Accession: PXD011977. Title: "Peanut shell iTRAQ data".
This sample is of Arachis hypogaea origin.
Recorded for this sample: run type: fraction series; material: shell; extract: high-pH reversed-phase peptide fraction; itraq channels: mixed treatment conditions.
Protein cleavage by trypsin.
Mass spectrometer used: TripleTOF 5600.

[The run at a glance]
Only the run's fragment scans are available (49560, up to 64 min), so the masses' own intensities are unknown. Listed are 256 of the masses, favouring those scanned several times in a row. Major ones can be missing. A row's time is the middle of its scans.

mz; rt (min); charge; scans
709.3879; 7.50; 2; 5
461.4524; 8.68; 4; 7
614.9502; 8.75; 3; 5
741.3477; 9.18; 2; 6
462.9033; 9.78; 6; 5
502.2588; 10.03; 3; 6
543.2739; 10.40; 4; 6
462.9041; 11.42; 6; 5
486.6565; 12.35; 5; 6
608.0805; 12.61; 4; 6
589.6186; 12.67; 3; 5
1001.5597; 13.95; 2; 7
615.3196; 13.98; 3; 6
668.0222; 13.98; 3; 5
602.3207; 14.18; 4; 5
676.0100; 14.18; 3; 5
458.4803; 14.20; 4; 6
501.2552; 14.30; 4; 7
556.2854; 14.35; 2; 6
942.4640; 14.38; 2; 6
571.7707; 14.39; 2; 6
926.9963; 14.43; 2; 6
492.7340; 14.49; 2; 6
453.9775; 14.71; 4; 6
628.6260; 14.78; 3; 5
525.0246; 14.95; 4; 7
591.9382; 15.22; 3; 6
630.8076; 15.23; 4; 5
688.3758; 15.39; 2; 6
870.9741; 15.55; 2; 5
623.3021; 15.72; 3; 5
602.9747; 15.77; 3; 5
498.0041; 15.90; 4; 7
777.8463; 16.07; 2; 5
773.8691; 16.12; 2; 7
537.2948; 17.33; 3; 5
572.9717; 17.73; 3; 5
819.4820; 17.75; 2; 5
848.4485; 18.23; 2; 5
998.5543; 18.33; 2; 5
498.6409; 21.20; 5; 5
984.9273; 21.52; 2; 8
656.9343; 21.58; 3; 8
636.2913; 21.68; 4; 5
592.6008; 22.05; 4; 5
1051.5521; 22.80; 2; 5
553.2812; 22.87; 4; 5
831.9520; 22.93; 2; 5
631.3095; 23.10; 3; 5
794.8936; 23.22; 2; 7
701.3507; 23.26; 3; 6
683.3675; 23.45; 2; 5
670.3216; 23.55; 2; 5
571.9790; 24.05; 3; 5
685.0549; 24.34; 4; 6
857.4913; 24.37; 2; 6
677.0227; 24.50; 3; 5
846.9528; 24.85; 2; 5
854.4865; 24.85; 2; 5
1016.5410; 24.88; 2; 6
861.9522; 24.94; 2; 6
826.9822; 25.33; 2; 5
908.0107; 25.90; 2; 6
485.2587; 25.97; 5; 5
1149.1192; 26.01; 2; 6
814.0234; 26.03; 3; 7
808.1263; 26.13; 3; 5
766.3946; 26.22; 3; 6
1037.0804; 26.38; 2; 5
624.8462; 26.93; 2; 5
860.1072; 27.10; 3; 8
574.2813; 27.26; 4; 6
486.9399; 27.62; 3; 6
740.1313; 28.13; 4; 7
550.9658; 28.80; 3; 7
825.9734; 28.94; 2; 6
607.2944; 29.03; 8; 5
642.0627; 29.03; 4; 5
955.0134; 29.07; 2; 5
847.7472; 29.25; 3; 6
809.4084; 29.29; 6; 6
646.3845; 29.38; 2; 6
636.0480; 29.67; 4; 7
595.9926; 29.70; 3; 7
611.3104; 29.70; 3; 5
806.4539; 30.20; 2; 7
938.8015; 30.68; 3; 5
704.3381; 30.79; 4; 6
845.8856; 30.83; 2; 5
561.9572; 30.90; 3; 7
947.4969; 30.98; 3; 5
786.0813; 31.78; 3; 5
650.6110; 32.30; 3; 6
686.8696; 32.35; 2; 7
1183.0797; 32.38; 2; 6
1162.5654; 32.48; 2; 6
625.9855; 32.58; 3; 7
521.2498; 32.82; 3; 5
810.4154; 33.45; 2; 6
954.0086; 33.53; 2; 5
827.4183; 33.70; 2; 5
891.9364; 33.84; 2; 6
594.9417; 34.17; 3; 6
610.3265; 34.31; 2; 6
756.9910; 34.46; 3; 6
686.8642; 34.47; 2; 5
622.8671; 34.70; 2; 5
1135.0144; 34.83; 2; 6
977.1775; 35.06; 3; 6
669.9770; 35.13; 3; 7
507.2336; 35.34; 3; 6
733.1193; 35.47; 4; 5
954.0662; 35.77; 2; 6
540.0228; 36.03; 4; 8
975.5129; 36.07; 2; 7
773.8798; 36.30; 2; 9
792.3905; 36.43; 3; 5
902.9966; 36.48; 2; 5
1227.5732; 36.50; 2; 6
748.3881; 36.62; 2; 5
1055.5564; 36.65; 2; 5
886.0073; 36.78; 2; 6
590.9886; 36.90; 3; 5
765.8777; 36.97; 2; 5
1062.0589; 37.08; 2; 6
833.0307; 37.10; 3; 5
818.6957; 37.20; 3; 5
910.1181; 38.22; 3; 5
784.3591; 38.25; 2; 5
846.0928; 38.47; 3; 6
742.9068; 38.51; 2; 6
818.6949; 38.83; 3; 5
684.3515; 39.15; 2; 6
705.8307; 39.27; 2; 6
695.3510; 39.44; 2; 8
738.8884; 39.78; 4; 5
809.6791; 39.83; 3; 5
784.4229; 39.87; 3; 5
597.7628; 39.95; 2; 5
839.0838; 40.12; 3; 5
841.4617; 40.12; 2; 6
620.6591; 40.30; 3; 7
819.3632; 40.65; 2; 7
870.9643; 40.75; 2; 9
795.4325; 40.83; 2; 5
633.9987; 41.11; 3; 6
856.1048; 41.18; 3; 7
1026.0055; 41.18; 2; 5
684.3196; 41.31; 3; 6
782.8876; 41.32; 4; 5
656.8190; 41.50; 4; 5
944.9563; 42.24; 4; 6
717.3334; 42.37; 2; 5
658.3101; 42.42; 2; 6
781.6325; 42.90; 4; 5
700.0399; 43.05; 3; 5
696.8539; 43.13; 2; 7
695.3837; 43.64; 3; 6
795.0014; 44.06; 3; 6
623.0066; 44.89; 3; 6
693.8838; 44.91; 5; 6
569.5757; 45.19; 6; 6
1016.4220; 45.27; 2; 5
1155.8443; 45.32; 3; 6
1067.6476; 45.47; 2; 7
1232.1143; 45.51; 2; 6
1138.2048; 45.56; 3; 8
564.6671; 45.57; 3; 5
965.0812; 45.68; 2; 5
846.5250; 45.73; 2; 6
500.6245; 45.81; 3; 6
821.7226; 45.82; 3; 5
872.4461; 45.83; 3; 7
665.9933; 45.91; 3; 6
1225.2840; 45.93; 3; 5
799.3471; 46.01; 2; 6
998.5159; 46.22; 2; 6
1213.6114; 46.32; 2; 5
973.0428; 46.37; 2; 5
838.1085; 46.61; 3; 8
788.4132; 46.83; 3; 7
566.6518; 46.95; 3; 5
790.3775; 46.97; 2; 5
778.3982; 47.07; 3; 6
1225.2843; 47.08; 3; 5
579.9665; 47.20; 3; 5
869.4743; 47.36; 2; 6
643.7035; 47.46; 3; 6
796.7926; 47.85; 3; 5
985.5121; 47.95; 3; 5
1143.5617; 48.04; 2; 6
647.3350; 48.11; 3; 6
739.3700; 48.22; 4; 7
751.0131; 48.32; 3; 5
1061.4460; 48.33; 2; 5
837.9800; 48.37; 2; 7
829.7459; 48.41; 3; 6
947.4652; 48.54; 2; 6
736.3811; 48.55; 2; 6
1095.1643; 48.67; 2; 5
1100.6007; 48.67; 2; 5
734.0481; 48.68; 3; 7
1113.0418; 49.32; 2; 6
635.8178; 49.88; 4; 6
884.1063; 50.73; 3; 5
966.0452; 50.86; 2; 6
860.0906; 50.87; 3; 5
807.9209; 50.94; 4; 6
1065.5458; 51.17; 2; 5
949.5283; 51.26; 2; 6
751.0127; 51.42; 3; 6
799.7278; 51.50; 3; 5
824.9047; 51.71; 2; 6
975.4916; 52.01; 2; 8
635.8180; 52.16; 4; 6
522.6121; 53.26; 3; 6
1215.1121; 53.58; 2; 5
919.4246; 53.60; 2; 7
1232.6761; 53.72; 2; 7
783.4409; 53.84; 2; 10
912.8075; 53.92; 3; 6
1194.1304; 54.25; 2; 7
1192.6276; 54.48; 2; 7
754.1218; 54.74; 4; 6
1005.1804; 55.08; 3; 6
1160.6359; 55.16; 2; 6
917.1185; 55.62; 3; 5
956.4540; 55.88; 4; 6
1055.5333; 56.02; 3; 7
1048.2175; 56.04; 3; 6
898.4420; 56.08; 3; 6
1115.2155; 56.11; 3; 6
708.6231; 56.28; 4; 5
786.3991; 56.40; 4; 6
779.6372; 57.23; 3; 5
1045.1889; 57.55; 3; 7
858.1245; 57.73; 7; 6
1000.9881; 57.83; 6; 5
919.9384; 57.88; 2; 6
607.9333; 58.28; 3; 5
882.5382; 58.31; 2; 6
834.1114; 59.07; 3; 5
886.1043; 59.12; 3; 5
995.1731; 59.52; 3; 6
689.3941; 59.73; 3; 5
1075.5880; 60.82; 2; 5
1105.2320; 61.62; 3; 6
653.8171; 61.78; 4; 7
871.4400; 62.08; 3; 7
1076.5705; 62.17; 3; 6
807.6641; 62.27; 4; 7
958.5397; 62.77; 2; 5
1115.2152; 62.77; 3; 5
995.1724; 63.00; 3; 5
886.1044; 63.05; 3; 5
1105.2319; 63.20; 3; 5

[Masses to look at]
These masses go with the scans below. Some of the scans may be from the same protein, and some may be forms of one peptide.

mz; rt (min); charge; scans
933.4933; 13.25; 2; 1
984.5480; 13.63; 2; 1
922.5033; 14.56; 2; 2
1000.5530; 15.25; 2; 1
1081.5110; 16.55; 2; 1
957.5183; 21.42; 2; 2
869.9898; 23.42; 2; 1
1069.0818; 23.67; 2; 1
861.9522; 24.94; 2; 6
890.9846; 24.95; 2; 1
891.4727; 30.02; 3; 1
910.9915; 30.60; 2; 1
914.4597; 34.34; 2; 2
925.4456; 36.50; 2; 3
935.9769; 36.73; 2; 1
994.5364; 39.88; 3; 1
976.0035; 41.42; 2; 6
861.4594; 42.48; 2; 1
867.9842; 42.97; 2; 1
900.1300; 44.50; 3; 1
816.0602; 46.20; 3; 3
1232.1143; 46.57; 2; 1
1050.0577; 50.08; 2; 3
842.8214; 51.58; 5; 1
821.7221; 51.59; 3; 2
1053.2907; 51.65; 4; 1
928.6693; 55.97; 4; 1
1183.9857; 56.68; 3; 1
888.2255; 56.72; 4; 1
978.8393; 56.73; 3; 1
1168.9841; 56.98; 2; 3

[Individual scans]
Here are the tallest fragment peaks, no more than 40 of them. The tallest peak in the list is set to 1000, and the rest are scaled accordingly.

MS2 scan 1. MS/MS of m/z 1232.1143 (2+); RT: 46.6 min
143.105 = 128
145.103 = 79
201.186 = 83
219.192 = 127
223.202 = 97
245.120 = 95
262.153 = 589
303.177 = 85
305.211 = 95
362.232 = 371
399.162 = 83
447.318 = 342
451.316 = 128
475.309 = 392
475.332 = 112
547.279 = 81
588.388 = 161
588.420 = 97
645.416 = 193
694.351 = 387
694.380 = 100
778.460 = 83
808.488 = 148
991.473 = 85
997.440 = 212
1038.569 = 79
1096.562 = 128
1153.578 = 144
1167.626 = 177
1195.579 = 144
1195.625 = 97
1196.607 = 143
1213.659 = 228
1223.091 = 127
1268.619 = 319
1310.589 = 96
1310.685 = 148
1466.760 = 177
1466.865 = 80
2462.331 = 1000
Candidate: (itraq8)-GILGYTEDDVVSTDFLGDSR 99%
Source protein: a variant or close relative of Glyceraldehyde-3-phosphate dehydrogenase (Ahy_B08g088981, A0A444XWG6)
Fragment matches:
mz,ion
245.120,y2-NH3
262.153,y2
305.211,whole tag
362.232,b1
447.318,a2
475.309,b2
547.279,y5
588.388,b3
645.416,b4
694.351,y6
808.488,b5
997.440,y9
1038.569,b7
1096.562,y10
1153.578,b8
1195.579,y11
1223.091,precursor-H2O^2
1268.619,b9
1310.589,y12
1466.760,b11

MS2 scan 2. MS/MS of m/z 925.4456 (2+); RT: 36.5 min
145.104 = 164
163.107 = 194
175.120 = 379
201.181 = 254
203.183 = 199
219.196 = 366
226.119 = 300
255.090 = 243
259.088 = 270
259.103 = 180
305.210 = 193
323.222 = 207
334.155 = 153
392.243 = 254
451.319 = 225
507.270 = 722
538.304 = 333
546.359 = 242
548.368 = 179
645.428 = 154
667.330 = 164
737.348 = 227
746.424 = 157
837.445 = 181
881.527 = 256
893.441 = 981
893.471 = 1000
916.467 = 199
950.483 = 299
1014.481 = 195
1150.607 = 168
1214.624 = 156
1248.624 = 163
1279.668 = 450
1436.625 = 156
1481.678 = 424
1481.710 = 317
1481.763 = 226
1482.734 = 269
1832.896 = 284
Candidate: (itraq8)-SDETVSM(ox)IESYLR 99%
Source protein: Aconitate hydratase (Ahy_Scaffold1g107159, A0A444WUR2)
Fragment matches:
mz,ion
175.120,y1
305.210,whole tag
392.243,b1
507.270,b2
538.304,y4
667.330,y5
737.348,b4
893.471,precursor-CH4SO^2
916.467,precursor-H2O^2
950.483,y8-CH4SO
1014.481,y8
1150.607,y10-CH4SO
1214.624,y10
1248.624,b9-CH4SO

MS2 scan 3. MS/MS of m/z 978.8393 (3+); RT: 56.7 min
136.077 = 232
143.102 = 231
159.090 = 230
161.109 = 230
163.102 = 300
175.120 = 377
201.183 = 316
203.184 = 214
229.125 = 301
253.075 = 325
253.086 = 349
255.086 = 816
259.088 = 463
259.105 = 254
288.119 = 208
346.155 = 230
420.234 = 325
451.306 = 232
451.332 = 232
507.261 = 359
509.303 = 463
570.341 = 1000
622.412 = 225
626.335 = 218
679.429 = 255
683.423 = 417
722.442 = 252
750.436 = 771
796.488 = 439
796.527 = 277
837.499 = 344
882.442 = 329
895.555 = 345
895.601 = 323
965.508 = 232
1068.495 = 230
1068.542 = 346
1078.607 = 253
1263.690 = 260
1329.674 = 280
Candidate: (itraq8)-GFLGASQLEDALTGM(ox)DLVIIPAGVAR 90%
Source protein: Malate dehydrogenase (Ahy_B05g079758, A0A444ZAV9)
Fragment matches:
mz,ion
175.120,y1
229.125,y2-NH3
509.303,b2
570.341,y6
679.429,b4
683.423,y7
722.442,a5
750.436,b5
796.488,y8
837.499,b6
895.555,y9
965.508,b7
1078.607,b8

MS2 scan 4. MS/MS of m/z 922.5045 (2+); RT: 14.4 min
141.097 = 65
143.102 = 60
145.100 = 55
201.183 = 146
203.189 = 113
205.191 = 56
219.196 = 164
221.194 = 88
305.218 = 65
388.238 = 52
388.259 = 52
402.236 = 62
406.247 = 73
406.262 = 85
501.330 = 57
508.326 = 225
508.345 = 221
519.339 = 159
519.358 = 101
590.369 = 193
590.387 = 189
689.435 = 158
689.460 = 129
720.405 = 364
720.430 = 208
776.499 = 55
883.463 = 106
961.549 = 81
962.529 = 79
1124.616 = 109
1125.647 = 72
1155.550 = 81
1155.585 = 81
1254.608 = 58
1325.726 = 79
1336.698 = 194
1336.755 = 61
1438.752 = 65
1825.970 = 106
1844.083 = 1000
Candidate: (itraq8)-TLAVSANYPDGK(itraq8) 99%
Source protein: Legume lectin domain-containing protein (Ahy_A09g041451, A0A445BCT0)
Fragment matches:
mz,ion
305.218,whole tag
406.262,b1
501.330,b2-H2O
508.345,y2
519.339,b2
590.387,b3
689.460,b4
720.430,y4
776.499,b5
883.463,y5
961.549,b7
1124.616,b8
1155.585,y8
1325.726,y10
1336.698,b10
1438.752,y11

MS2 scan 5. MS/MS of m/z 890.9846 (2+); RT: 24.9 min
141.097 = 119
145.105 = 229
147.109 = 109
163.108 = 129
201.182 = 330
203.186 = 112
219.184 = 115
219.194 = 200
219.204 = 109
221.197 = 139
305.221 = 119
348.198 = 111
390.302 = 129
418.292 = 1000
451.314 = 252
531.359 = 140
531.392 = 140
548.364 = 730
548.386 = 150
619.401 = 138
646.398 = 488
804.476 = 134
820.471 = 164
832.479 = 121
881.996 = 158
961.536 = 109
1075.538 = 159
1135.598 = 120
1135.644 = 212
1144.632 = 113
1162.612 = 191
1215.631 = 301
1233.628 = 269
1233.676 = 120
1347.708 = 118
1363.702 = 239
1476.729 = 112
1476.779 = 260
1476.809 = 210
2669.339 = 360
Candidate: (itraq8)-IIDWENSAPK(itraq8) 99%
Source protein: Aconitate hydratase (Ahy_Scaffold1g107159, A0A444WUR2)
Fragment matches:
mz,ion
390.302,a1
418.292,b1
451.314,y1
548.364,y2
619.401,y3
646.398,b3
804.476,a4
820.471,y5
832.479,b4
881.996,precursor-H2O^2
961.536,b5
1075.538,b6
1135.598,y7
1162.612,b7
1215.631,b8-H2O
1233.628,b8
1363.702,y9

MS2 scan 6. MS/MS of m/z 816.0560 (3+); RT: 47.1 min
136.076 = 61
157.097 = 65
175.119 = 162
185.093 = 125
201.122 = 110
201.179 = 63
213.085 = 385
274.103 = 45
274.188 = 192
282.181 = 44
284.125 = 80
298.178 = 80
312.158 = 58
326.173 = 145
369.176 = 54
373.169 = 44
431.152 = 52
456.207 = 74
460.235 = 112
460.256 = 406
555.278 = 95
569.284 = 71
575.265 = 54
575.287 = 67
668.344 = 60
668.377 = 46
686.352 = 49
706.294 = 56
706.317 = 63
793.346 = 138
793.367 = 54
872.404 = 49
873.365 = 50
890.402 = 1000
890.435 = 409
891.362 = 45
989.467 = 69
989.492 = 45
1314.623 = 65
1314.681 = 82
Candidate: IGSEVTVVEFAPDIVPSMDGEVR 90%
Source protein: Dihydrolipoyl dehydrogenase (Ahy_B01g055422, A0A445AW73)
Fragment matches:
mz,ion
157.097,internal-PS-CO
175.119,y1
185.093,internal-PS
201.122,internal-VT
213.085,internal-PD
274.103,internal-GSE
274.188,y2
284.125,internal-APD
326.173,internal-PDI
369.176,b4-H2O
373.169,internal-GSEV
431.152,internal-PSMD
460.256,y4
569.284,b6-H2O
575.287,y5
668.377,b7-H2O
686.352,b7
706.317,y6
793.346,y7
872.404,y8-H2O
873.365,y8-NH3
890.402,y8
989.467,y9
1314.623,y12

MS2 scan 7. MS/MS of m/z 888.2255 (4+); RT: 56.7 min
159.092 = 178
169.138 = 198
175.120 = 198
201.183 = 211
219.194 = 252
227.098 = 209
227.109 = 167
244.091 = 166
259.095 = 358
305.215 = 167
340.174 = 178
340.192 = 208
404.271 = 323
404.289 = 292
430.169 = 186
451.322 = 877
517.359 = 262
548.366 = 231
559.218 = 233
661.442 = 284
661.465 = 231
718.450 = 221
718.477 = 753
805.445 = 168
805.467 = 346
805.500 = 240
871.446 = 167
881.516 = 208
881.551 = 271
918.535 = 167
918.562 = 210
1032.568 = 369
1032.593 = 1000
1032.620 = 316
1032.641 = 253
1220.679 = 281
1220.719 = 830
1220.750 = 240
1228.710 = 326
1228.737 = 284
Candidate: (itraq8)-VISSNLNPVWNEEIMLSVPEIYGPIK(itraq8) 90%
Source protein: ADP-ribosylation factor GTPase-activating protein (Ahy_Scaffold6g107844, A0A444WNZ6)
Fragment matches:
mz,ion
159.092,W immonium
244.091,internal-NE
259.095,internal-EE
305.215,whole tag
340.192,internal-PEI
404.289,b1
430.169,internal-WNE
451.322,y1
517.359,b2
559.218,internal-WNEE
661.465,y3
718.477,y4
805.467,b5
881.551,y5
918.562,b6
1032.593,b7
1220.719,y8
1228.710,b9

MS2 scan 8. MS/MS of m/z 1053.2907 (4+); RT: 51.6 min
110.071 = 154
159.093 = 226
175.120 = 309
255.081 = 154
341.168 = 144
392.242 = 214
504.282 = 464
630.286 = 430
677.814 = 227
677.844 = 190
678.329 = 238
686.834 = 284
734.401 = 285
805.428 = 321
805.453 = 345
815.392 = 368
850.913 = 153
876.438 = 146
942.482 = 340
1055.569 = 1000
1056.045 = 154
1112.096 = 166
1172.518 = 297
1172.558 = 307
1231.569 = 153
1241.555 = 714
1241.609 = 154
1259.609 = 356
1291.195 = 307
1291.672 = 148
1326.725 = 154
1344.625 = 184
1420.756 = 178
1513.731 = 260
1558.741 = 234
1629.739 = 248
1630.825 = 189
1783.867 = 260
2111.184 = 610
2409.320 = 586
Candidate: (itraq8)-SVENAHDDSIWAATWLPSTASRPPLLLTGSLDETVR 90%
Source protein: Uncharacterized protein (Ahy_Scaffold8g108541, A0A444WP08)
Fragment matches:
mz,ion
110.071,H immonium
159.093,W immonium
175.120,y1
392.242,b1
504.282,y4
630.286,b9^2
677.844,b10-H2O^2
678.329,b10-NH3^2
686.834,b10^2
734.401,b4
805.428,b5
815.392,b12^2
850.913,b13^2
876.438,y8
942.482,b6
1055.569,y20^2
1112.096,y21^2
1172.558,b8
1231.569,a9
1241.555,b9-H2O
1259.609,b9
1291.195,y24^2
1326.725,y25^2
1558.741,b11
1629.739,b12
1783.867,b14-H2O
2409.320,y22

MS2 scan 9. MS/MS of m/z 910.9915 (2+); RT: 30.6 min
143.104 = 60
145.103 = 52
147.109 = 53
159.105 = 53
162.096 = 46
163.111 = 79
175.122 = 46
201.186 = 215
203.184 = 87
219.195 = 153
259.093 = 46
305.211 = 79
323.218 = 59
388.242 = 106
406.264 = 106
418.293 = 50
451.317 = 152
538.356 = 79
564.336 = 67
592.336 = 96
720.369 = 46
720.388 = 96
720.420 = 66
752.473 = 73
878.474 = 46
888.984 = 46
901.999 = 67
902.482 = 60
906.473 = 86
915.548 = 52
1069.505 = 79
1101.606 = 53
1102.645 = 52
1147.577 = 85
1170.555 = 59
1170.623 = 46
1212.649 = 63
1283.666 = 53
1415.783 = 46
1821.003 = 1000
Candidate: (itraq8)-TWQWYTISK(itraq8) 99%
Source protein: NAD-dependent epimerase/dehydratase domain-containing protein (Ahy_B03g067632, A0A445A7F0)
Fragment matches:
mz,ion
305.211,whole tag
406.264,b1
451.317,y1
538.356,y2
564.336,a2
592.336,b2
720.388,b3
752.473,y4
878.474,a4
901.999,precursor-H2O^2
902.482,precursor-NH3^2
906.473,b4
915.548,y5
1069.505,b5
1101.606,y6
1170.555,b6
1212.649,y7-NH3
1283.666,b7
1415.783,y8
1821.003,precursor

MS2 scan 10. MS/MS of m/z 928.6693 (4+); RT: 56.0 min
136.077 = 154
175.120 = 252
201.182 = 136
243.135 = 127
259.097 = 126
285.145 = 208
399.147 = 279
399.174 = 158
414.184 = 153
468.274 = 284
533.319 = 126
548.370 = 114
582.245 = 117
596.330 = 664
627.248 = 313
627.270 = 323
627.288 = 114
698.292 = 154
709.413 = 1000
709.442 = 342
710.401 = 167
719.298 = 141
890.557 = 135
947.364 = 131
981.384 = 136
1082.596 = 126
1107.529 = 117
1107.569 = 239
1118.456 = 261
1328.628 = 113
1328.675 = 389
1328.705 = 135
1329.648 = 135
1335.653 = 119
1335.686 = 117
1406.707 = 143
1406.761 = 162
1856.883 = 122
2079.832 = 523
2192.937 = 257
Candidate: (itraq8)-YQLPGEDLDALISVTTDDDLDHMMHEYDR 99%
Source protein: PB1 domain-containing protein (Ahy_B03g063320, A0A444ZX26)
Fragment matches:
mz,ion
136.077,Y immonium
175.120,y1
399.147,internal-PGED
468.274,b1
582.245,y4
596.330,b2
709.413,b3
719.298,y5
947.364,y15^2
981.384,y7
1107.569,b7
1118.456,y8
1335.686,b9
1406.707,b10
2079.832,y17
2192.937,y18

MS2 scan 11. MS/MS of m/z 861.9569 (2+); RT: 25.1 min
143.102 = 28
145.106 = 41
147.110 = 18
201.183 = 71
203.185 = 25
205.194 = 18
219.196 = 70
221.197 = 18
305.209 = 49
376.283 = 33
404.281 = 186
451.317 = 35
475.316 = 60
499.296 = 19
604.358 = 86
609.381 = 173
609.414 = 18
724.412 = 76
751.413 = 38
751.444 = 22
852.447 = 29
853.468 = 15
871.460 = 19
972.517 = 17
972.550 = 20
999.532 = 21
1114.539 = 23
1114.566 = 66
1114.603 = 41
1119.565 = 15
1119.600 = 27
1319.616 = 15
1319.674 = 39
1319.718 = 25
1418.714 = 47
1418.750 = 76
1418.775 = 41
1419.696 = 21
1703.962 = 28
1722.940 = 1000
Candidate: (itraq8)-VAEFTFN(deam)GTK(itraq8) 99%
Source protein: Aconitate hydratase (Ahy_Scaffold1g107159, A0A444WUR2)
Fragment matches:
mz,ion
305.209,whole tag
376.283,a1
404.281,b1
451.317,y1
475.316,b2
604.358,b3
609.381,y3
724.412,y4
751.444,b4
852.447,b5
853.468,precursor-NH3^2
871.460,y5
972.517,y6
999.532,b6
1114.566,b7
1119.600,y7
1319.674,y9
1722.940,precursor

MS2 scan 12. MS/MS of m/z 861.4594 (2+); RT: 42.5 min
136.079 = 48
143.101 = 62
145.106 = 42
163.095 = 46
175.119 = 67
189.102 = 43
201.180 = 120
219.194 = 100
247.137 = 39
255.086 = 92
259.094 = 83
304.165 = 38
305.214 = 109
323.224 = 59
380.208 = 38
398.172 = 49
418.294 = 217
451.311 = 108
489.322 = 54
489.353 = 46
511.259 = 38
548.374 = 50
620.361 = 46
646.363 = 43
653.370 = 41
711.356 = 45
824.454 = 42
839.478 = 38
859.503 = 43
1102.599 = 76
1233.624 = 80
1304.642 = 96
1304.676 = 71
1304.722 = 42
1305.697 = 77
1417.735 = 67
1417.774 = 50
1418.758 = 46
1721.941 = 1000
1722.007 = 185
Candidate: (itraq8)-IAMGAAEQALSSIR 90%
Source protein: Survival Motor Neuron Gemin2-binding domain-containing protein (Ahy_Scaffold1g107404, A0A444WVQ4)
Fragment matches:
mz,ion
175.119,y1
305.214,whole tag
418.294,b1
489.322,b2
620.361,b3
646.363,y6
1102.599,y11
1233.624,y12
1304.676,y13
1305.697,y13 isotope
1417.735,b12-NH3
1418.758,b12-NH3 isotope
1721.941,precursor

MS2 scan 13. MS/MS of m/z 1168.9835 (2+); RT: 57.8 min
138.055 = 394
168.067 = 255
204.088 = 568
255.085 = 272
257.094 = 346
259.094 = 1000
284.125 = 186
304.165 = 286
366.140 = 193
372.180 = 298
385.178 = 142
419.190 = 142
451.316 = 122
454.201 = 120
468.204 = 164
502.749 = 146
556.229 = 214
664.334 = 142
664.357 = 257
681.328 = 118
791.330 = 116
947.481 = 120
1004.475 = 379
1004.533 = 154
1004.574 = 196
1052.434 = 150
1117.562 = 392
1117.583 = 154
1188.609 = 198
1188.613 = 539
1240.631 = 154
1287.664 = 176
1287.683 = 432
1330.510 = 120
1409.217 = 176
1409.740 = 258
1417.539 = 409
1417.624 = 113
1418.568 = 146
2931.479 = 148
Candidate: no confident match

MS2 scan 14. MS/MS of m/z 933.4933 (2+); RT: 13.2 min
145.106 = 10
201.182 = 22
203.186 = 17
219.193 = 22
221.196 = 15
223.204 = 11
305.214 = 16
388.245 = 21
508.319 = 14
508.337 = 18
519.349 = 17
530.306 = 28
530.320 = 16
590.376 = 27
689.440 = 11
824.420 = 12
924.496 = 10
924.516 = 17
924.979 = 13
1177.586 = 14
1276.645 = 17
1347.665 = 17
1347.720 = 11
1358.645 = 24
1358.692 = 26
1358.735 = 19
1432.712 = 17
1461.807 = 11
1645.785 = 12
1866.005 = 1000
Candidate: (itraq8)-TLAVSANYPDGK(itraq8), carrying a sodium ion in place of a proton (+21.982 Da) at an undetermined site 40%
Source protein: Legume lectin domain-containing protein (Ahy_A09g041451, A0A445BCT0), if the peptide is right
Fragment matches:
mz,ion
305.214,whole tag
508.337,y2
519.349,b2
590.376,b3
689.440,b4
924.516,precursor-H2O^2
924.979,precursor-NH3^2
1177.586,y8
1276.645,y9
1347.665,y10
1358.692,b10
1866.005,precursor

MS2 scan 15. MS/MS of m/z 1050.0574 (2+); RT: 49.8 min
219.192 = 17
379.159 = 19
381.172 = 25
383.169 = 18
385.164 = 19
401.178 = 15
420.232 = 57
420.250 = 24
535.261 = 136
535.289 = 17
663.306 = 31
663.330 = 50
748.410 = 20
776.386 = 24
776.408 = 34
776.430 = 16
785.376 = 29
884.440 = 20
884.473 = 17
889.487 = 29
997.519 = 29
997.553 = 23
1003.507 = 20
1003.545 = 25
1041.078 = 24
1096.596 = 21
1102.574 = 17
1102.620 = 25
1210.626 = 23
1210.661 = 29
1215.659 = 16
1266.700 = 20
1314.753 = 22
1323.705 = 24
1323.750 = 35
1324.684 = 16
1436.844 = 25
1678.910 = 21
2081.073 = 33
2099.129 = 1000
Candidate: (itraq8)-DDQILNVLVTYTASSR 99%
Source protein: Legume lectin domain-containing protein (Ahy_A09g041451, A0A445BCT0)
Fragment matches:
mz,ion
420.232,b1
535.261,b2
663.330,b3
748.410,a4
776.408,b4
785.376,y7
884.440,y8
889.487,b5
997.519,y9
1003.545,b6
1041.078,precursor-H2O^2
1096.596,y10
1102.620,b7
1210.626,y11
1215.659,b8
1314.753,b9
1323.705,y12
1436.844,y13
2099.129,precursor

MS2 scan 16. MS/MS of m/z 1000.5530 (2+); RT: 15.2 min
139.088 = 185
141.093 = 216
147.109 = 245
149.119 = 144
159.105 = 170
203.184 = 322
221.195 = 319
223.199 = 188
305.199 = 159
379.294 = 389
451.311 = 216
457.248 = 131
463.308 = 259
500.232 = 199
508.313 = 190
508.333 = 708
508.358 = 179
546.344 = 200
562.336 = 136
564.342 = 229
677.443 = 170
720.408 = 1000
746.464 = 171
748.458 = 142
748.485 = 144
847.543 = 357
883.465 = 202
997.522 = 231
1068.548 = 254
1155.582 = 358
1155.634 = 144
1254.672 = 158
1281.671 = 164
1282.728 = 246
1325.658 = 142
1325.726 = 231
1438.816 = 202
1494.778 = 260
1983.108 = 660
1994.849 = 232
Compared with scan 4, this peptide measures about 156.10 Da heavier. The peaks in common include scan 4's y2, y5, y8 and y10.
Candidate: (itraq8)-RTLAVSANYPDGK(itraq8) 99%
Source protein: Legume lectin domain-containing protein (Ahy_A09g041451, A0A445BCT0)
Fragment matches:
mz,ion
451.311,y1
508.333,y2
562.336,b2
720.408,y4
746.464,b4
883.465,y5
997.522,y6
1068.548,y7
1155.582,y8
1254.672,y9
1325.726,y10
1438.816,y11

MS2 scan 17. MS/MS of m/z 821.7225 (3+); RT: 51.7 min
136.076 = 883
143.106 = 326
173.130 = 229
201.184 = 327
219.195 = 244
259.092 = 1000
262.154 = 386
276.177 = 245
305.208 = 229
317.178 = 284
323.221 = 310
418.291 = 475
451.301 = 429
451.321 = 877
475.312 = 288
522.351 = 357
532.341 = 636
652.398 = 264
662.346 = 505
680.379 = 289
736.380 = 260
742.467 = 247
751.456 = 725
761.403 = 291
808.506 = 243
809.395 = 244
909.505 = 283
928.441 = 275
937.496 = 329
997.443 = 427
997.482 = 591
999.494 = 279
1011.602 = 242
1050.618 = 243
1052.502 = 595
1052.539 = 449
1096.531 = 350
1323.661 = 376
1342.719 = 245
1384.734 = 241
Same neutral mass as scan 1, in a different charge state, but 5 min later. The peaks in common include scan 1's b2, b5, y2 and y9.
Candidate: (itraq8)-GILGYTEDDVVSTDFLGDSR 90%
Source protein: a variant or close relative of Glyceraldehyde-3-phosphate dehydrogenase (Ahy_B08g088981, A0A444XWG6)
Fragment matches:
mz,ion
136.076,Y immonium
262.154,y2
305.208,whole tag
475.312,b2
808.506,b5
809.395,y7
909.505,b6
997.443,y9
1096.531,y10

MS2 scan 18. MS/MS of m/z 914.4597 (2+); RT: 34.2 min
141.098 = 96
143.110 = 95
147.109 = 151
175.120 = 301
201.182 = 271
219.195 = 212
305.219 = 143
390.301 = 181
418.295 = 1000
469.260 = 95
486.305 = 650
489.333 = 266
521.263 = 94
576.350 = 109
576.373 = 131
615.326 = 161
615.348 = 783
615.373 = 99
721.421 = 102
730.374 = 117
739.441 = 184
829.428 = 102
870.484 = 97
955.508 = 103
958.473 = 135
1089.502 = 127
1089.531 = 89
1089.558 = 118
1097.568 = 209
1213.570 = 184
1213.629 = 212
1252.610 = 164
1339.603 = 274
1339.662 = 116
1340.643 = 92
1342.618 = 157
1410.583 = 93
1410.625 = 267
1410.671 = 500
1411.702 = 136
Candidate: (itraq8)-LASYMEVDEPTLR 99%
Source protein: Eukaryotic translation initiation factor 3 subunit L (Ahy_A10g048141, A0A444X6U8)
Fragment matches:
mz,ion
175.120,y1
305.219,whole tag
390.301,a1
418.295,b1
469.260,y4-NH3
486.305,y4
489.333,b2
576.373,b3
615.348,y5
721.421,b4-H2O
730.374,y6
739.441,b4
829.428,y7
870.484,b5
958.473,y8
1089.531,y9
1213.629,b8
1252.610,y10
1339.603,y11
1342.618,b9
1410.671,y12

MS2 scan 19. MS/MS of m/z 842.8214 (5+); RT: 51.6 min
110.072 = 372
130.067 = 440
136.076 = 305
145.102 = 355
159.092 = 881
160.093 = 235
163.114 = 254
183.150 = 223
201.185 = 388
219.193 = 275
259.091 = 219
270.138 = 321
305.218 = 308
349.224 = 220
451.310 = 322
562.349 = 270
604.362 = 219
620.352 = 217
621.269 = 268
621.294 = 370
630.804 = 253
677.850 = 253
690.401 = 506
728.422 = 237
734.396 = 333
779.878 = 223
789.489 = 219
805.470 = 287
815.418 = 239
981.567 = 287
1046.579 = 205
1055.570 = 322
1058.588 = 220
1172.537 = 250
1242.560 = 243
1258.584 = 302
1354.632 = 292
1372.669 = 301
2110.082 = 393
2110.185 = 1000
The same neutral mass as scan 8, at another charge and at about the same time. Shared peaks include scan 8's b4, b8 and y20^2.
Candidate: (itraq8)-SVENAHDDSIWAATWLPSTASRPPLLLTGSLDETVR 60%
Source protein: Uncharacterized protein (Ahy_Scaffold8g108541, A0A444WP08), if the peptide is right
Fragment matches:
mz,ion
110.072,H immonium
159.092,W immonium
160.093,W immonium isotope
305.218,whole tag
620.352,b3
621.294,b9-H2O^2
677.850,b10-H2O^2
734.396,b4
779.878,b11^2
815.418,b12^2
1046.579,y20-H2O^2
1055.570,y20^2
1172.537,b8
1242.560,b9-NH3
1354.632,b10-H2O
1372.669,b10
2110.185,y20

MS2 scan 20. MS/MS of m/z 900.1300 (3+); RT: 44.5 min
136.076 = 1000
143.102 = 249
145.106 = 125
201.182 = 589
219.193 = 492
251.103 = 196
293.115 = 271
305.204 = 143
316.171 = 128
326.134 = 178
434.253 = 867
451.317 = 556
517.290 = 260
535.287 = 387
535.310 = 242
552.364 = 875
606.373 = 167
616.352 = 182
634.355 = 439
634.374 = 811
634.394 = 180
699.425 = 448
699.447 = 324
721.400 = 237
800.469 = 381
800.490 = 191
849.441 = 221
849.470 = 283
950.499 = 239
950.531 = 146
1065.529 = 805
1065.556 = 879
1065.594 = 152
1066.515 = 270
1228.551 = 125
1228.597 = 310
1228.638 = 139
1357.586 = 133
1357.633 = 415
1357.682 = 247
Candidate: (itraq8)-ETVSQTDYEVDLITTFTK(itraq8) 99%
Source protein: Thylakoid lumenal 29 kDa protein, chloroplastic (Ahy_B07g086175, A0A444Y967)
Fragment matches:
mz,ion
136.076,Y immonium
293.115,internal-YE
434.253,b1
451.317,y1
517.290,b2-H2O
535.310,b2
552.364,y2
606.373,a3
616.352,b3-H2O
634.374,b3
699.425,y3
721.400,b4
800.490,y4
849.470,b5
950.499,b6
1065.529,b7
1066.515,b7 isotope
1228.597,b8
1357.633,b9

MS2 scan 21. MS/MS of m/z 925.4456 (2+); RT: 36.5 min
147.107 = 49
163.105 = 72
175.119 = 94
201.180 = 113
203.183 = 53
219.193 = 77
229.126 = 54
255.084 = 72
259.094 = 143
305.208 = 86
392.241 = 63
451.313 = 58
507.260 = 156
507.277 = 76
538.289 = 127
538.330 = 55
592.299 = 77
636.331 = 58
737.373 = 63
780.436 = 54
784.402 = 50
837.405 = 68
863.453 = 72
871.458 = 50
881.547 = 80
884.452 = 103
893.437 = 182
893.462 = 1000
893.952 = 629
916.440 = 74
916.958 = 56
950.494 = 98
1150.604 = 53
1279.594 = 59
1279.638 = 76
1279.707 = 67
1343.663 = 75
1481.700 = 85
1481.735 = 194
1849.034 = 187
The same precursor as scan 2 and at about the same time. Shared peaks include that scan's b1, b2 and y1.
Candidate: (itraq8)-SDETVSM(ox)IESYLR 99%
Source protein: Aconitate hydratase (Ahy_Scaffold1g107159, A0A444WUR2)
Fragment matches:
mz,ion
175.119,y1
392.241,b1
507.277,b2
538.289,y4
636.331,b3
737.373,b4
780.436,y6
893.462,precursor-CH4SO^2
893.952,precursor-CH4SO^2 isotope
916.440,precursor-H2O^2
916.958,precursor-NH3^2
950.494,y8-CH4SO
1343.663,y11

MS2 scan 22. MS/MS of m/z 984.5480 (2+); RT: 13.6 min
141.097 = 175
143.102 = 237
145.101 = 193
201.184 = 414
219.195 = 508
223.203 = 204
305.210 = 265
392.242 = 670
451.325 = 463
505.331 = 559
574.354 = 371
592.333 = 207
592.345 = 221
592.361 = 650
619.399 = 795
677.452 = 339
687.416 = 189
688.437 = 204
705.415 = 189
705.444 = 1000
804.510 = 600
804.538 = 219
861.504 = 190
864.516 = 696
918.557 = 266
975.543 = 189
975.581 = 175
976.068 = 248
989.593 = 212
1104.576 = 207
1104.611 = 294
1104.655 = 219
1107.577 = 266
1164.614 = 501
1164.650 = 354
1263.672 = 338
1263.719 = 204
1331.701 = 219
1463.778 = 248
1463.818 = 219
Candidate: (itraq8)-SISIVGGADGTSPAK(itraq8) 99%
Source protein: PITH domain-containing protein (Ahy_A01g002920, A0A445ERS8)
Fragment matches:
mz,ion
305.210,whole tag
392.242,b1
451.325,y1
505.331,b2
574.354,b3-H2O
592.361,b3
619.399,y3
677.452,a4
687.416,b4-H2O
688.437,y4-H2O
705.444,b4
804.510,b5
861.504,b6
864.516,y6
918.557,b7
975.543,precursor-H2O^2
976.068,precursor-NH3^2
989.593,b8
1104.611,b9
1107.577,y9
1164.614,y10
1263.672,y11
1331.701,b12-H2O
1463.818,y13

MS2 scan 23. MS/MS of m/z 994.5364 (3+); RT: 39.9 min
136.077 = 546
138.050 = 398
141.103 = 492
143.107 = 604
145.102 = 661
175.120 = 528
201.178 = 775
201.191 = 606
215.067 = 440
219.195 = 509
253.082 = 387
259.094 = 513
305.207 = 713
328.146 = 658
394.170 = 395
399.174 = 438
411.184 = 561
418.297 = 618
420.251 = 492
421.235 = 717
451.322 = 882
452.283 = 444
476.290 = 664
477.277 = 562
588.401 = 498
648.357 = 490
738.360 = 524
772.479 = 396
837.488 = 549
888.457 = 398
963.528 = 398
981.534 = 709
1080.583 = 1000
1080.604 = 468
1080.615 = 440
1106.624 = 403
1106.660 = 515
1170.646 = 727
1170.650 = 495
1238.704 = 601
Candidate: (itraq8)-FATNVSGVYAIGDVIPGPM(ox)LAHK(itraq8) 85%
Source protein: Dihydrolipoyl dehydrogenase (Ahy_B01g055422, A0A445AW73)
Fragment matches:
mz,ion
136.077,Y immonium
399.174,internal-PGPM(ox)
451.322,y1
452.283,b1
588.401,y2
772.479,y4
837.488,b5
963.528,b7-H2O
981.534,b7
1080.604,b8
1106.660,y8-CH4SO
1170.646,y20-H2O^2
1170.650,y8

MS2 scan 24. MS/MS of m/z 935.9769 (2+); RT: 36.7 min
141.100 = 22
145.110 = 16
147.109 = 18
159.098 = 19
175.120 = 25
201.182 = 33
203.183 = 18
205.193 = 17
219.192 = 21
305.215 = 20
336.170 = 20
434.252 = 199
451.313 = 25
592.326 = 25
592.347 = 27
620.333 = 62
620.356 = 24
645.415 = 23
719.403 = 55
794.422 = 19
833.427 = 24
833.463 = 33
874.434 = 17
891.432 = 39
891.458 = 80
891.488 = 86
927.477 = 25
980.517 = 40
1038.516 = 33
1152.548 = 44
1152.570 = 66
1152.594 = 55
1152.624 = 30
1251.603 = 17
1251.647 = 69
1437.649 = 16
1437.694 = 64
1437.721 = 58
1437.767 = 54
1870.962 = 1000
Candidate: (itraq8)-EWVNFPSSVAFQR 99%
Source protein: UDP-glycosyltransferase (Ahy_A02g009889, A0A445EIG1)
Fragment matches:
mz,ion
175.120,y1
305.215,whole tag
434.252,b1
592.347,a2
620.333,b2
620.356,y5
719.403,b3
794.422,y7
833.463,b4
874.434,y8-NH3
891.458,y8
927.477,precursor-NH3^2
980.517,b5
1038.516,y9
1152.570,y10
1251.647,b8
1437.721,y12
1870.962,precursor

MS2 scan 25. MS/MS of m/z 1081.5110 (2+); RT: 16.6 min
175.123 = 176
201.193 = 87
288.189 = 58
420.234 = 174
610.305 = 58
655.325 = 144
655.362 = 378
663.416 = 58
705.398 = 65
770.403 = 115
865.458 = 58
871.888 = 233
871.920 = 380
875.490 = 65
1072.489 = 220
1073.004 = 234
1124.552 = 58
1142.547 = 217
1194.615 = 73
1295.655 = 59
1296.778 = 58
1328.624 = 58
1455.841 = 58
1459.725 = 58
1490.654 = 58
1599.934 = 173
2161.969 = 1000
Candidate: (itraq8)-DGVEEADRSEDGFYIR 90%
Source protein: Glucose-1-phosphate adenylyltransferase (Ahy_A03g016516, A0A445E3G2)
Fragment matches:
mz,ion
175.123,y1
420.234,b1
655.362,y5
705.398,b4
770.403,y6
871.888,y15^2
1072.489,precursor-H2O^2
1073.004,precursor-NH3^2
1124.552,y9-H2O
1142.547,y9
1328.624,y11
1490.654,b11-NH3

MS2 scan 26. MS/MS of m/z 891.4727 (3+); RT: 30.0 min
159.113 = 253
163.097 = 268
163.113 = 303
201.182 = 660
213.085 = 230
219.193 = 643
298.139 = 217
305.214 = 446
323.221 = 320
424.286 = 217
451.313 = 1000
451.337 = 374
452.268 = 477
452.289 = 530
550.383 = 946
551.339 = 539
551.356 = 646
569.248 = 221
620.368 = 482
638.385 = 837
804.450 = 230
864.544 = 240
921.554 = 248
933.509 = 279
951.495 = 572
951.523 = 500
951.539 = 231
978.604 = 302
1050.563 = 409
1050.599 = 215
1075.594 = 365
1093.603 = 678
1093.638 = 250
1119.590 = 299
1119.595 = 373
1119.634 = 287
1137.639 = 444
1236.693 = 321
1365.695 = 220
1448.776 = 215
Candidate: (itraq8)-FVSPSEVSVETLDGGNTVVK(itraq8) 99%
Source protein: Dihydrolipoyl dehydrogenase (Ahy_B01g055422, A0A445AW73)
Fragment matches:
mz,ion
305.214,whole tag
424.286,a1
451.313,y1
452.289,b1
550.383,y2
551.356,b2
620.368,b3-H2O
638.385,b3
804.450,b5-H2O
864.544,y5
921.554,y6
933.509,b6-H2O
951.495,b6
978.604,y7
1050.563,b7
1075.594,y8-H2O
1093.603,y8
1119.595,b8-H2O
1137.639,b8
1236.693,b9
1365.695,b10
1448.776,b11-H2O

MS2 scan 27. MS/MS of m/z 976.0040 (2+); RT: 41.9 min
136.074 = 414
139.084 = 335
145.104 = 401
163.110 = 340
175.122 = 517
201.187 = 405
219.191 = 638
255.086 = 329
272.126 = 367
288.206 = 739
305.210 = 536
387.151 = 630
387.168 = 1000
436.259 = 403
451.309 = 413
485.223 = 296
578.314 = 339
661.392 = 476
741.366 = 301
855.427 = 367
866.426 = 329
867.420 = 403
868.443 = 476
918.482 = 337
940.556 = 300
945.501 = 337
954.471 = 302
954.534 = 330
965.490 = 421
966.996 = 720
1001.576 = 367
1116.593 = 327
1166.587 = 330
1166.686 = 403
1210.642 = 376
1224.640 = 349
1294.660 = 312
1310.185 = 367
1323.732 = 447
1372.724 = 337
Against scan 15, this peptide measures about 148.11 Da lighter. Shared peaks include scan 15's y11 and y12. Shifted by that mass: that scan's b1 to 272.126 (b2 here), b5 to 741.366 (b6 here), b6 to 855.427 (b7 here).
Candidate: RDDQILNVLVTYTASSR 99%
Source protein: Legume lectin domain-containing protein (Ahy_A09g041451, A0A445BCT0)
Fragment matches:
mz,ion
136.074,Y immonium
175.122,y1
272.126,b2
387.168,b3
741.366,b6
855.427,b7
866.426,y8-H2O
867.420,y8-NH3
954.471,b8
966.996,precursor-H2O^2
1166.686,b10
1210.642,y11
1323.732,y12

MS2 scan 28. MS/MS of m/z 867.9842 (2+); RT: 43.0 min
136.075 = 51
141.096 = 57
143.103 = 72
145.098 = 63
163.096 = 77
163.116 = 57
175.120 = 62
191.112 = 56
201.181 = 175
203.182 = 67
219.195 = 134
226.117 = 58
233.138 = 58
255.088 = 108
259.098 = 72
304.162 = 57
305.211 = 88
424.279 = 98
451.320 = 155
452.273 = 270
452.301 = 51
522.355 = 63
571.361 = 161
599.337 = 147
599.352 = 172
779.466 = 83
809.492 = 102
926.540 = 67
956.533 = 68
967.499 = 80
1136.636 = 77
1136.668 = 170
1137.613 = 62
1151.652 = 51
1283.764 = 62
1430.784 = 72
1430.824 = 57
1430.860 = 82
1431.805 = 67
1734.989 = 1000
Candidate: (itraq8)-FFPIFGEAAK(itraq8) 99%
Source protein: Protein disulfide-isomerase (Ahy_B03g068510, A0A445A9X7)
Fragment matches:
mz,ion
305.211,whole tag
424.279,a1
451.320,y1
452.273,b1
522.355,y2
571.361,a2
599.352,b2
779.466,y5
809.492,b4
926.540,y6
956.533,b5
1136.668,y8
1283.764,y9

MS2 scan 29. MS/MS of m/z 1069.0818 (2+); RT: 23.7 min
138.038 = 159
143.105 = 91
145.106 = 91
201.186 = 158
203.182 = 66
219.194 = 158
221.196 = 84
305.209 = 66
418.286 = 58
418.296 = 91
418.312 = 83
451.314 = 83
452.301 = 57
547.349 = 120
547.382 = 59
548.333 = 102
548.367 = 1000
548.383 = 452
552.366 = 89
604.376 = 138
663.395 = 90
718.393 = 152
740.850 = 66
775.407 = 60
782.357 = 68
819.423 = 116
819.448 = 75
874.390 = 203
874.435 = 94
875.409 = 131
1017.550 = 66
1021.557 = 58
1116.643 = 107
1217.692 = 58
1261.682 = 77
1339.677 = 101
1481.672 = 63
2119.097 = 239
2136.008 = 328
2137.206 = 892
Candidate: (itraq8)-LEGNTPTVTWADPK(itraq8) 99%
Source protein: RRM domain-containing protein (Ahy_A02g009677, A0A445EHN5)
Fragment matches:
mz,ion
305.209,whole tag
418.296,b1
451.314,y1
547.349,b2
548.367,y2
604.376,b3
663.395,y3
718.393,b4
819.448,b5
1017.550,b7
1021.557,y6
1116.643,b8
1217.692,b9

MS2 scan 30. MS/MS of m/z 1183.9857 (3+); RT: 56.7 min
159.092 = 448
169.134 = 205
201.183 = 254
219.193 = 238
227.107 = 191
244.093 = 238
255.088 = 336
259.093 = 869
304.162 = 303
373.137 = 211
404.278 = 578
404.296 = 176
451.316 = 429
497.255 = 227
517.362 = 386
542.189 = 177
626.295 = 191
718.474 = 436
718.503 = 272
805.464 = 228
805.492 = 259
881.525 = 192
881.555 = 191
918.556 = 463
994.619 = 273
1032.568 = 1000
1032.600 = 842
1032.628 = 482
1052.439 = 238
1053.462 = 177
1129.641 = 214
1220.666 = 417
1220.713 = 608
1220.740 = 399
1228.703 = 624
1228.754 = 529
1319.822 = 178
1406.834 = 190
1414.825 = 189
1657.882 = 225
The same neutral mass as scan 7, in a different charge state and at about the same time. Recurring here: scan 7's b2, b5, b6, b7, b9, y1, y4 and y8.
Candidate: (itraq8)-VISSNLNPVWNEEIMLSVPEIYGPIK(itraq8) 99%
Source protein: ADP-ribosylation factor GTPase-activating protein (Ahy_Scaffold6g107844, A0A444WNZ6)
Fragment matches:
mz,ion
159.092,W immonium
244.093,internal-NE
259.093,internal-EE
373.137,internal-NEE
404.278,b1
451.316,y1
497.255,internal-NPVW
517.362,b2
626.295,internal-PVWNE
718.474,y4
805.464,b5
881.525,y5
918.556,b6
994.619,y6
1032.600,b7
1129.641,b8
1220.713,y8
1228.703,b9
1406.834,y10
1414.825,b10
1657.882,b12

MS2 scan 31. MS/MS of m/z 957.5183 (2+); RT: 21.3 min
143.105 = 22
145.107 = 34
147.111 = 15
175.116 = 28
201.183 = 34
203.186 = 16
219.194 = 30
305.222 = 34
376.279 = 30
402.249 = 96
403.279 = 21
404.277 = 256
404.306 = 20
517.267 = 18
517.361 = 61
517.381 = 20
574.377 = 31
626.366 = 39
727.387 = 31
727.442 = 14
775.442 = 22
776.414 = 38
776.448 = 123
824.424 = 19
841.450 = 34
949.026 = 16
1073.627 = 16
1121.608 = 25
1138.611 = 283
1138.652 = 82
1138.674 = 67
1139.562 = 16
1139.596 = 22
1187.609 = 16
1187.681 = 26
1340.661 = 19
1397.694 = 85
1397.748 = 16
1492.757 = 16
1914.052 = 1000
Candidate: (itraq8)-VIGSDPTVNPIDVQR 99%
Source protein: PB1 domain-containing protein (Ahy_B03g063320, A0A444ZX26)
Fragment matches:
mz,ion
175.116,y1
376.279,a1
402.249,y3
404.277,b1
517.267,y4
517.361,b2
574.377,b3
727.387,y6
776.448,b5
824.424,y7-NH3
841.450,y7
949.026,precursor-NH3^2
1073.627,b8
1121.608,y10-NH3
1138.611,y10
1187.681,b9
1340.661,y12
1397.694,y13
1397.748,b11
1492.757,y14-H2O
1914.052,precursor

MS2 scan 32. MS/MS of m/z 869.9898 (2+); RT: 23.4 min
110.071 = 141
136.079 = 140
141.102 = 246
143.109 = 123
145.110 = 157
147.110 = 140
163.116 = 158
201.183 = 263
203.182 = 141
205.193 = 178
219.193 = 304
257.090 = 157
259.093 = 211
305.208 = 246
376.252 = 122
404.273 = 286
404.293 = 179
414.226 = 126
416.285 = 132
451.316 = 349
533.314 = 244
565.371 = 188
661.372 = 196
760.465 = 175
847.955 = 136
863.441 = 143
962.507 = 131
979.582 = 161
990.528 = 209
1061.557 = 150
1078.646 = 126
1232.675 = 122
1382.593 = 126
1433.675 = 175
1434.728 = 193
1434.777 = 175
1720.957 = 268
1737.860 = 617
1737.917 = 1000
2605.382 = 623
Candidate: (itraq8)-VEQVTEALNK(itraq8) 99%
Source protein: Sucrose-phosphatase (Ahy_A02g005746, A0A445E7P4)
Fragment matches:
mz,ion
305.208,whole tag
404.273,b1
451.316,y1
533.314,b2
565.371,y2
661.372,b3
760.465,b4
962.507,y6-NH3
979.582,y6
990.528,b6
1061.557,b7
1078.646,y7

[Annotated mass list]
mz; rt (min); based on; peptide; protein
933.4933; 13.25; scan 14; (itraq8)-TLAVSANYPDGK(itraq8) with a sodium ion in place of a proton (+21.982 Da) (unlocalised) (only a guess); Legume lectin domain-containing protein (A0A445BCT0), if the peptide is right
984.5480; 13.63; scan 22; (itraq8)-SISIVGGADGTSPAK(itraq8); PITH domain-containing protein (A0A445ERS8)
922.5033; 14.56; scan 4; (itraq8)-TLAVSANYPDGK(itraq8); Legume lectin domain-containing protein (A0A445BCT0)
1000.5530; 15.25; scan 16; (itraq8)-RTLAVSANYPDGK(itraq8); Legume lectin domain-containing protein (A0A445BCT0)
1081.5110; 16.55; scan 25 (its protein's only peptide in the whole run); (itraq8)-DGVEEADRSEDGFYIR; Glucose-1-phosphate adenylyltransferase (A0A445E3G2) (rests on one peptide)
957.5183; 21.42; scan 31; (itraq8)-VIGSDPTVNPIDVQR; PB1 domain-containing protein (A0A444ZX26)
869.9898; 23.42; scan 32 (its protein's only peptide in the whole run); (itraq8)-VEQVTEALNK(itraq8); Sucrose-phosphatase (A0A445E7P4) (rests on one peptide)
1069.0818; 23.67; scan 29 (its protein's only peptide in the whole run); (itraq8)-LEGNTPTVTWADPK(itraq8); RRM domain-containing protein (A0A445EHN5) (rests on one peptide)
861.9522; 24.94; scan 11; (itraq8)-VAEFTFN(deam)GTK(itraq8); Aconitate hydratase (A0A444WUR2)
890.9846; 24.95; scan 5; (itraq8)-IIDWENSAPK(itraq8); Aconitate hydratase (A0A444WUR2)
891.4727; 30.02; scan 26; (itraq8)-FVSPSEVSVETLDGGNTVVK(itraq8); Dihydrolipoyl dehydrogenase (A0A445AW73)
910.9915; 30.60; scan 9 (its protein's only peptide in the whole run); (itraq8)-TWQWYTISK(itraq8); NAD-dependent epimerase/dehydratase domain-containing protein (A0A445A7F0) (rests on one peptide)
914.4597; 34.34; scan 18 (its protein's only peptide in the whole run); (itraq8)-LASYMEVDEPTLR; Eukaryotic translation initiation factor 3 subunit L (A0A444X6U8) (rests on one peptide)
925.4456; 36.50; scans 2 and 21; (itraq8)-SDETVSM(ox)IESYLR; Aconitate hydratase (A0A444WUR2)
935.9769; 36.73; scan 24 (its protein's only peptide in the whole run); (itraq8)-EWVNFPSSVAFQR; UDP-glycosyltransferase (A0A445EIG1) (rests on one peptide)
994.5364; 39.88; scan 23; (itraq8)-FATNVSGVYAIGDVIPGPM(ox)LAHK(itraq8); Dihydrolipoyl dehydrogenase (A0A445AW73)
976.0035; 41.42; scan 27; RDDQILNVLVTYTASSR; Legume lectin domain-containing protein (A0A445BCT0)
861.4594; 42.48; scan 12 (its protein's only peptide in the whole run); (itraq8)-IAMGAAEQALSSIR; Survival Motor Neuron Gemin2-binding domain-containing protein (A0A444WVQ4) (rests on one peptide)
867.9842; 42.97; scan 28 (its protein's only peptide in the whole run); (itraq8)-FFPIFGEAAK(itraq8); Protein disulfide-isomerase (A0A445A9X7) (rests on one peptide)
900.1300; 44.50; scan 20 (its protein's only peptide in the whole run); (itraq8)-ETVSQTDYEVDLITTFTK(itraq8); Thylakoid lumenal 29 kDa protein, chloroplastic (A0A444Y967) (rests on one peptide)
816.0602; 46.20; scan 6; IGSEVTVVEFAPDIVPSMDGEVR; Dihydrolipoyl dehydrogenase (A0A445AW73)
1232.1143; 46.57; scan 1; (itraq8)-GILGYTEDDVVSTDFLGDSR; a variant or close relative of Glyceraldehyde-3-phosphate dehydrogenase (A0A444XWG6)
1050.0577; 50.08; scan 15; (itraq8)-DDQILNVLVTYTASSR; Legume lectin domain-containing protein (A0A445BCT0)
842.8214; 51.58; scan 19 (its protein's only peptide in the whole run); (itraq8)-SVENAHDDSIWAATWLPSTASRPPLLLTGSLDETVR (uncertain); Uncharacterized protein (A0A444WP08), if the peptide is right (rests on one peptide)
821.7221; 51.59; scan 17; (itraq8)-GILGYTEDDVVSTDFLGDSR; a variant or close relative of Glyceraldehyde-3-phosphate dehydrogenase (A0A444XWG6)
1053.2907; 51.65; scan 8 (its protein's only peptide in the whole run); (itraq8)-SVENAHDDSIWAATWLPSTASRPPLLLTGSLDETVR; Uncharacterized protein (A0A444WP08) (rests on one peptide)
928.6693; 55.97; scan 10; (itraq8)-YQLPGEDLDALISVTTDDDLDHMMHEYDR; PB1 domain-containing protein (A0A444ZX26)
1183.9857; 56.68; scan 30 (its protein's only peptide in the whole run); (itraq8)-VISSNLNPVWNEEIMLSVPEIYGPIK(itraq8); ADP-ribosylation factor GTPase-activating protein (A0A444WNZ6) (rests on one peptide)
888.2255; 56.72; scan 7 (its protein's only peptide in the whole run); (itraq8)-VISSNLNPVWNEEIMLSVPEIYGPIK(itraq8); ADP-ribosylation factor GTPase-activating protein (A0A444WNZ6) (rests on one peptide)
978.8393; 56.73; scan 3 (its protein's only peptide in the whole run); (itraq8)-GFLGASQLEDALTGM(ox)DLVIIPAGVAR; Malate dehydrogenase (A0A444ZAV9) (rests on one peptide)
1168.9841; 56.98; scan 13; unknown; -

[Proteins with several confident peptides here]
- Scans 2, 5, 11 and 21: 3 peptides of Aconitate hydratase (Ahy_Scaffold1g107159, A0A444WUR2). These scans cover residues 69-78, 332-344 and 418-427 of its 610 residues.
- Scans 4, 15, 16 and 27: 4 peptides of Legume lectin domain-containing protein (Ahy_A09g041451, A0A445BCT0). These scans cover residues 187-215 of its 278 residues. Scan 14 may belong here too.
- Scans 6, 23 and 26: 3 peptides of Dihydrolipoyl dehydrogenase (Ahy_B01g055422, A0A445AW73). These scans cover residues 159-178, 238-260 and 344-366 of its 509 residues.
- Scans 10 and 31: 2 peptides of PB1 domain-containing protein (Ahy_B03g063320, A0A444ZX26). These scans cover residues 102-130 and 239-253 of its 492 residues.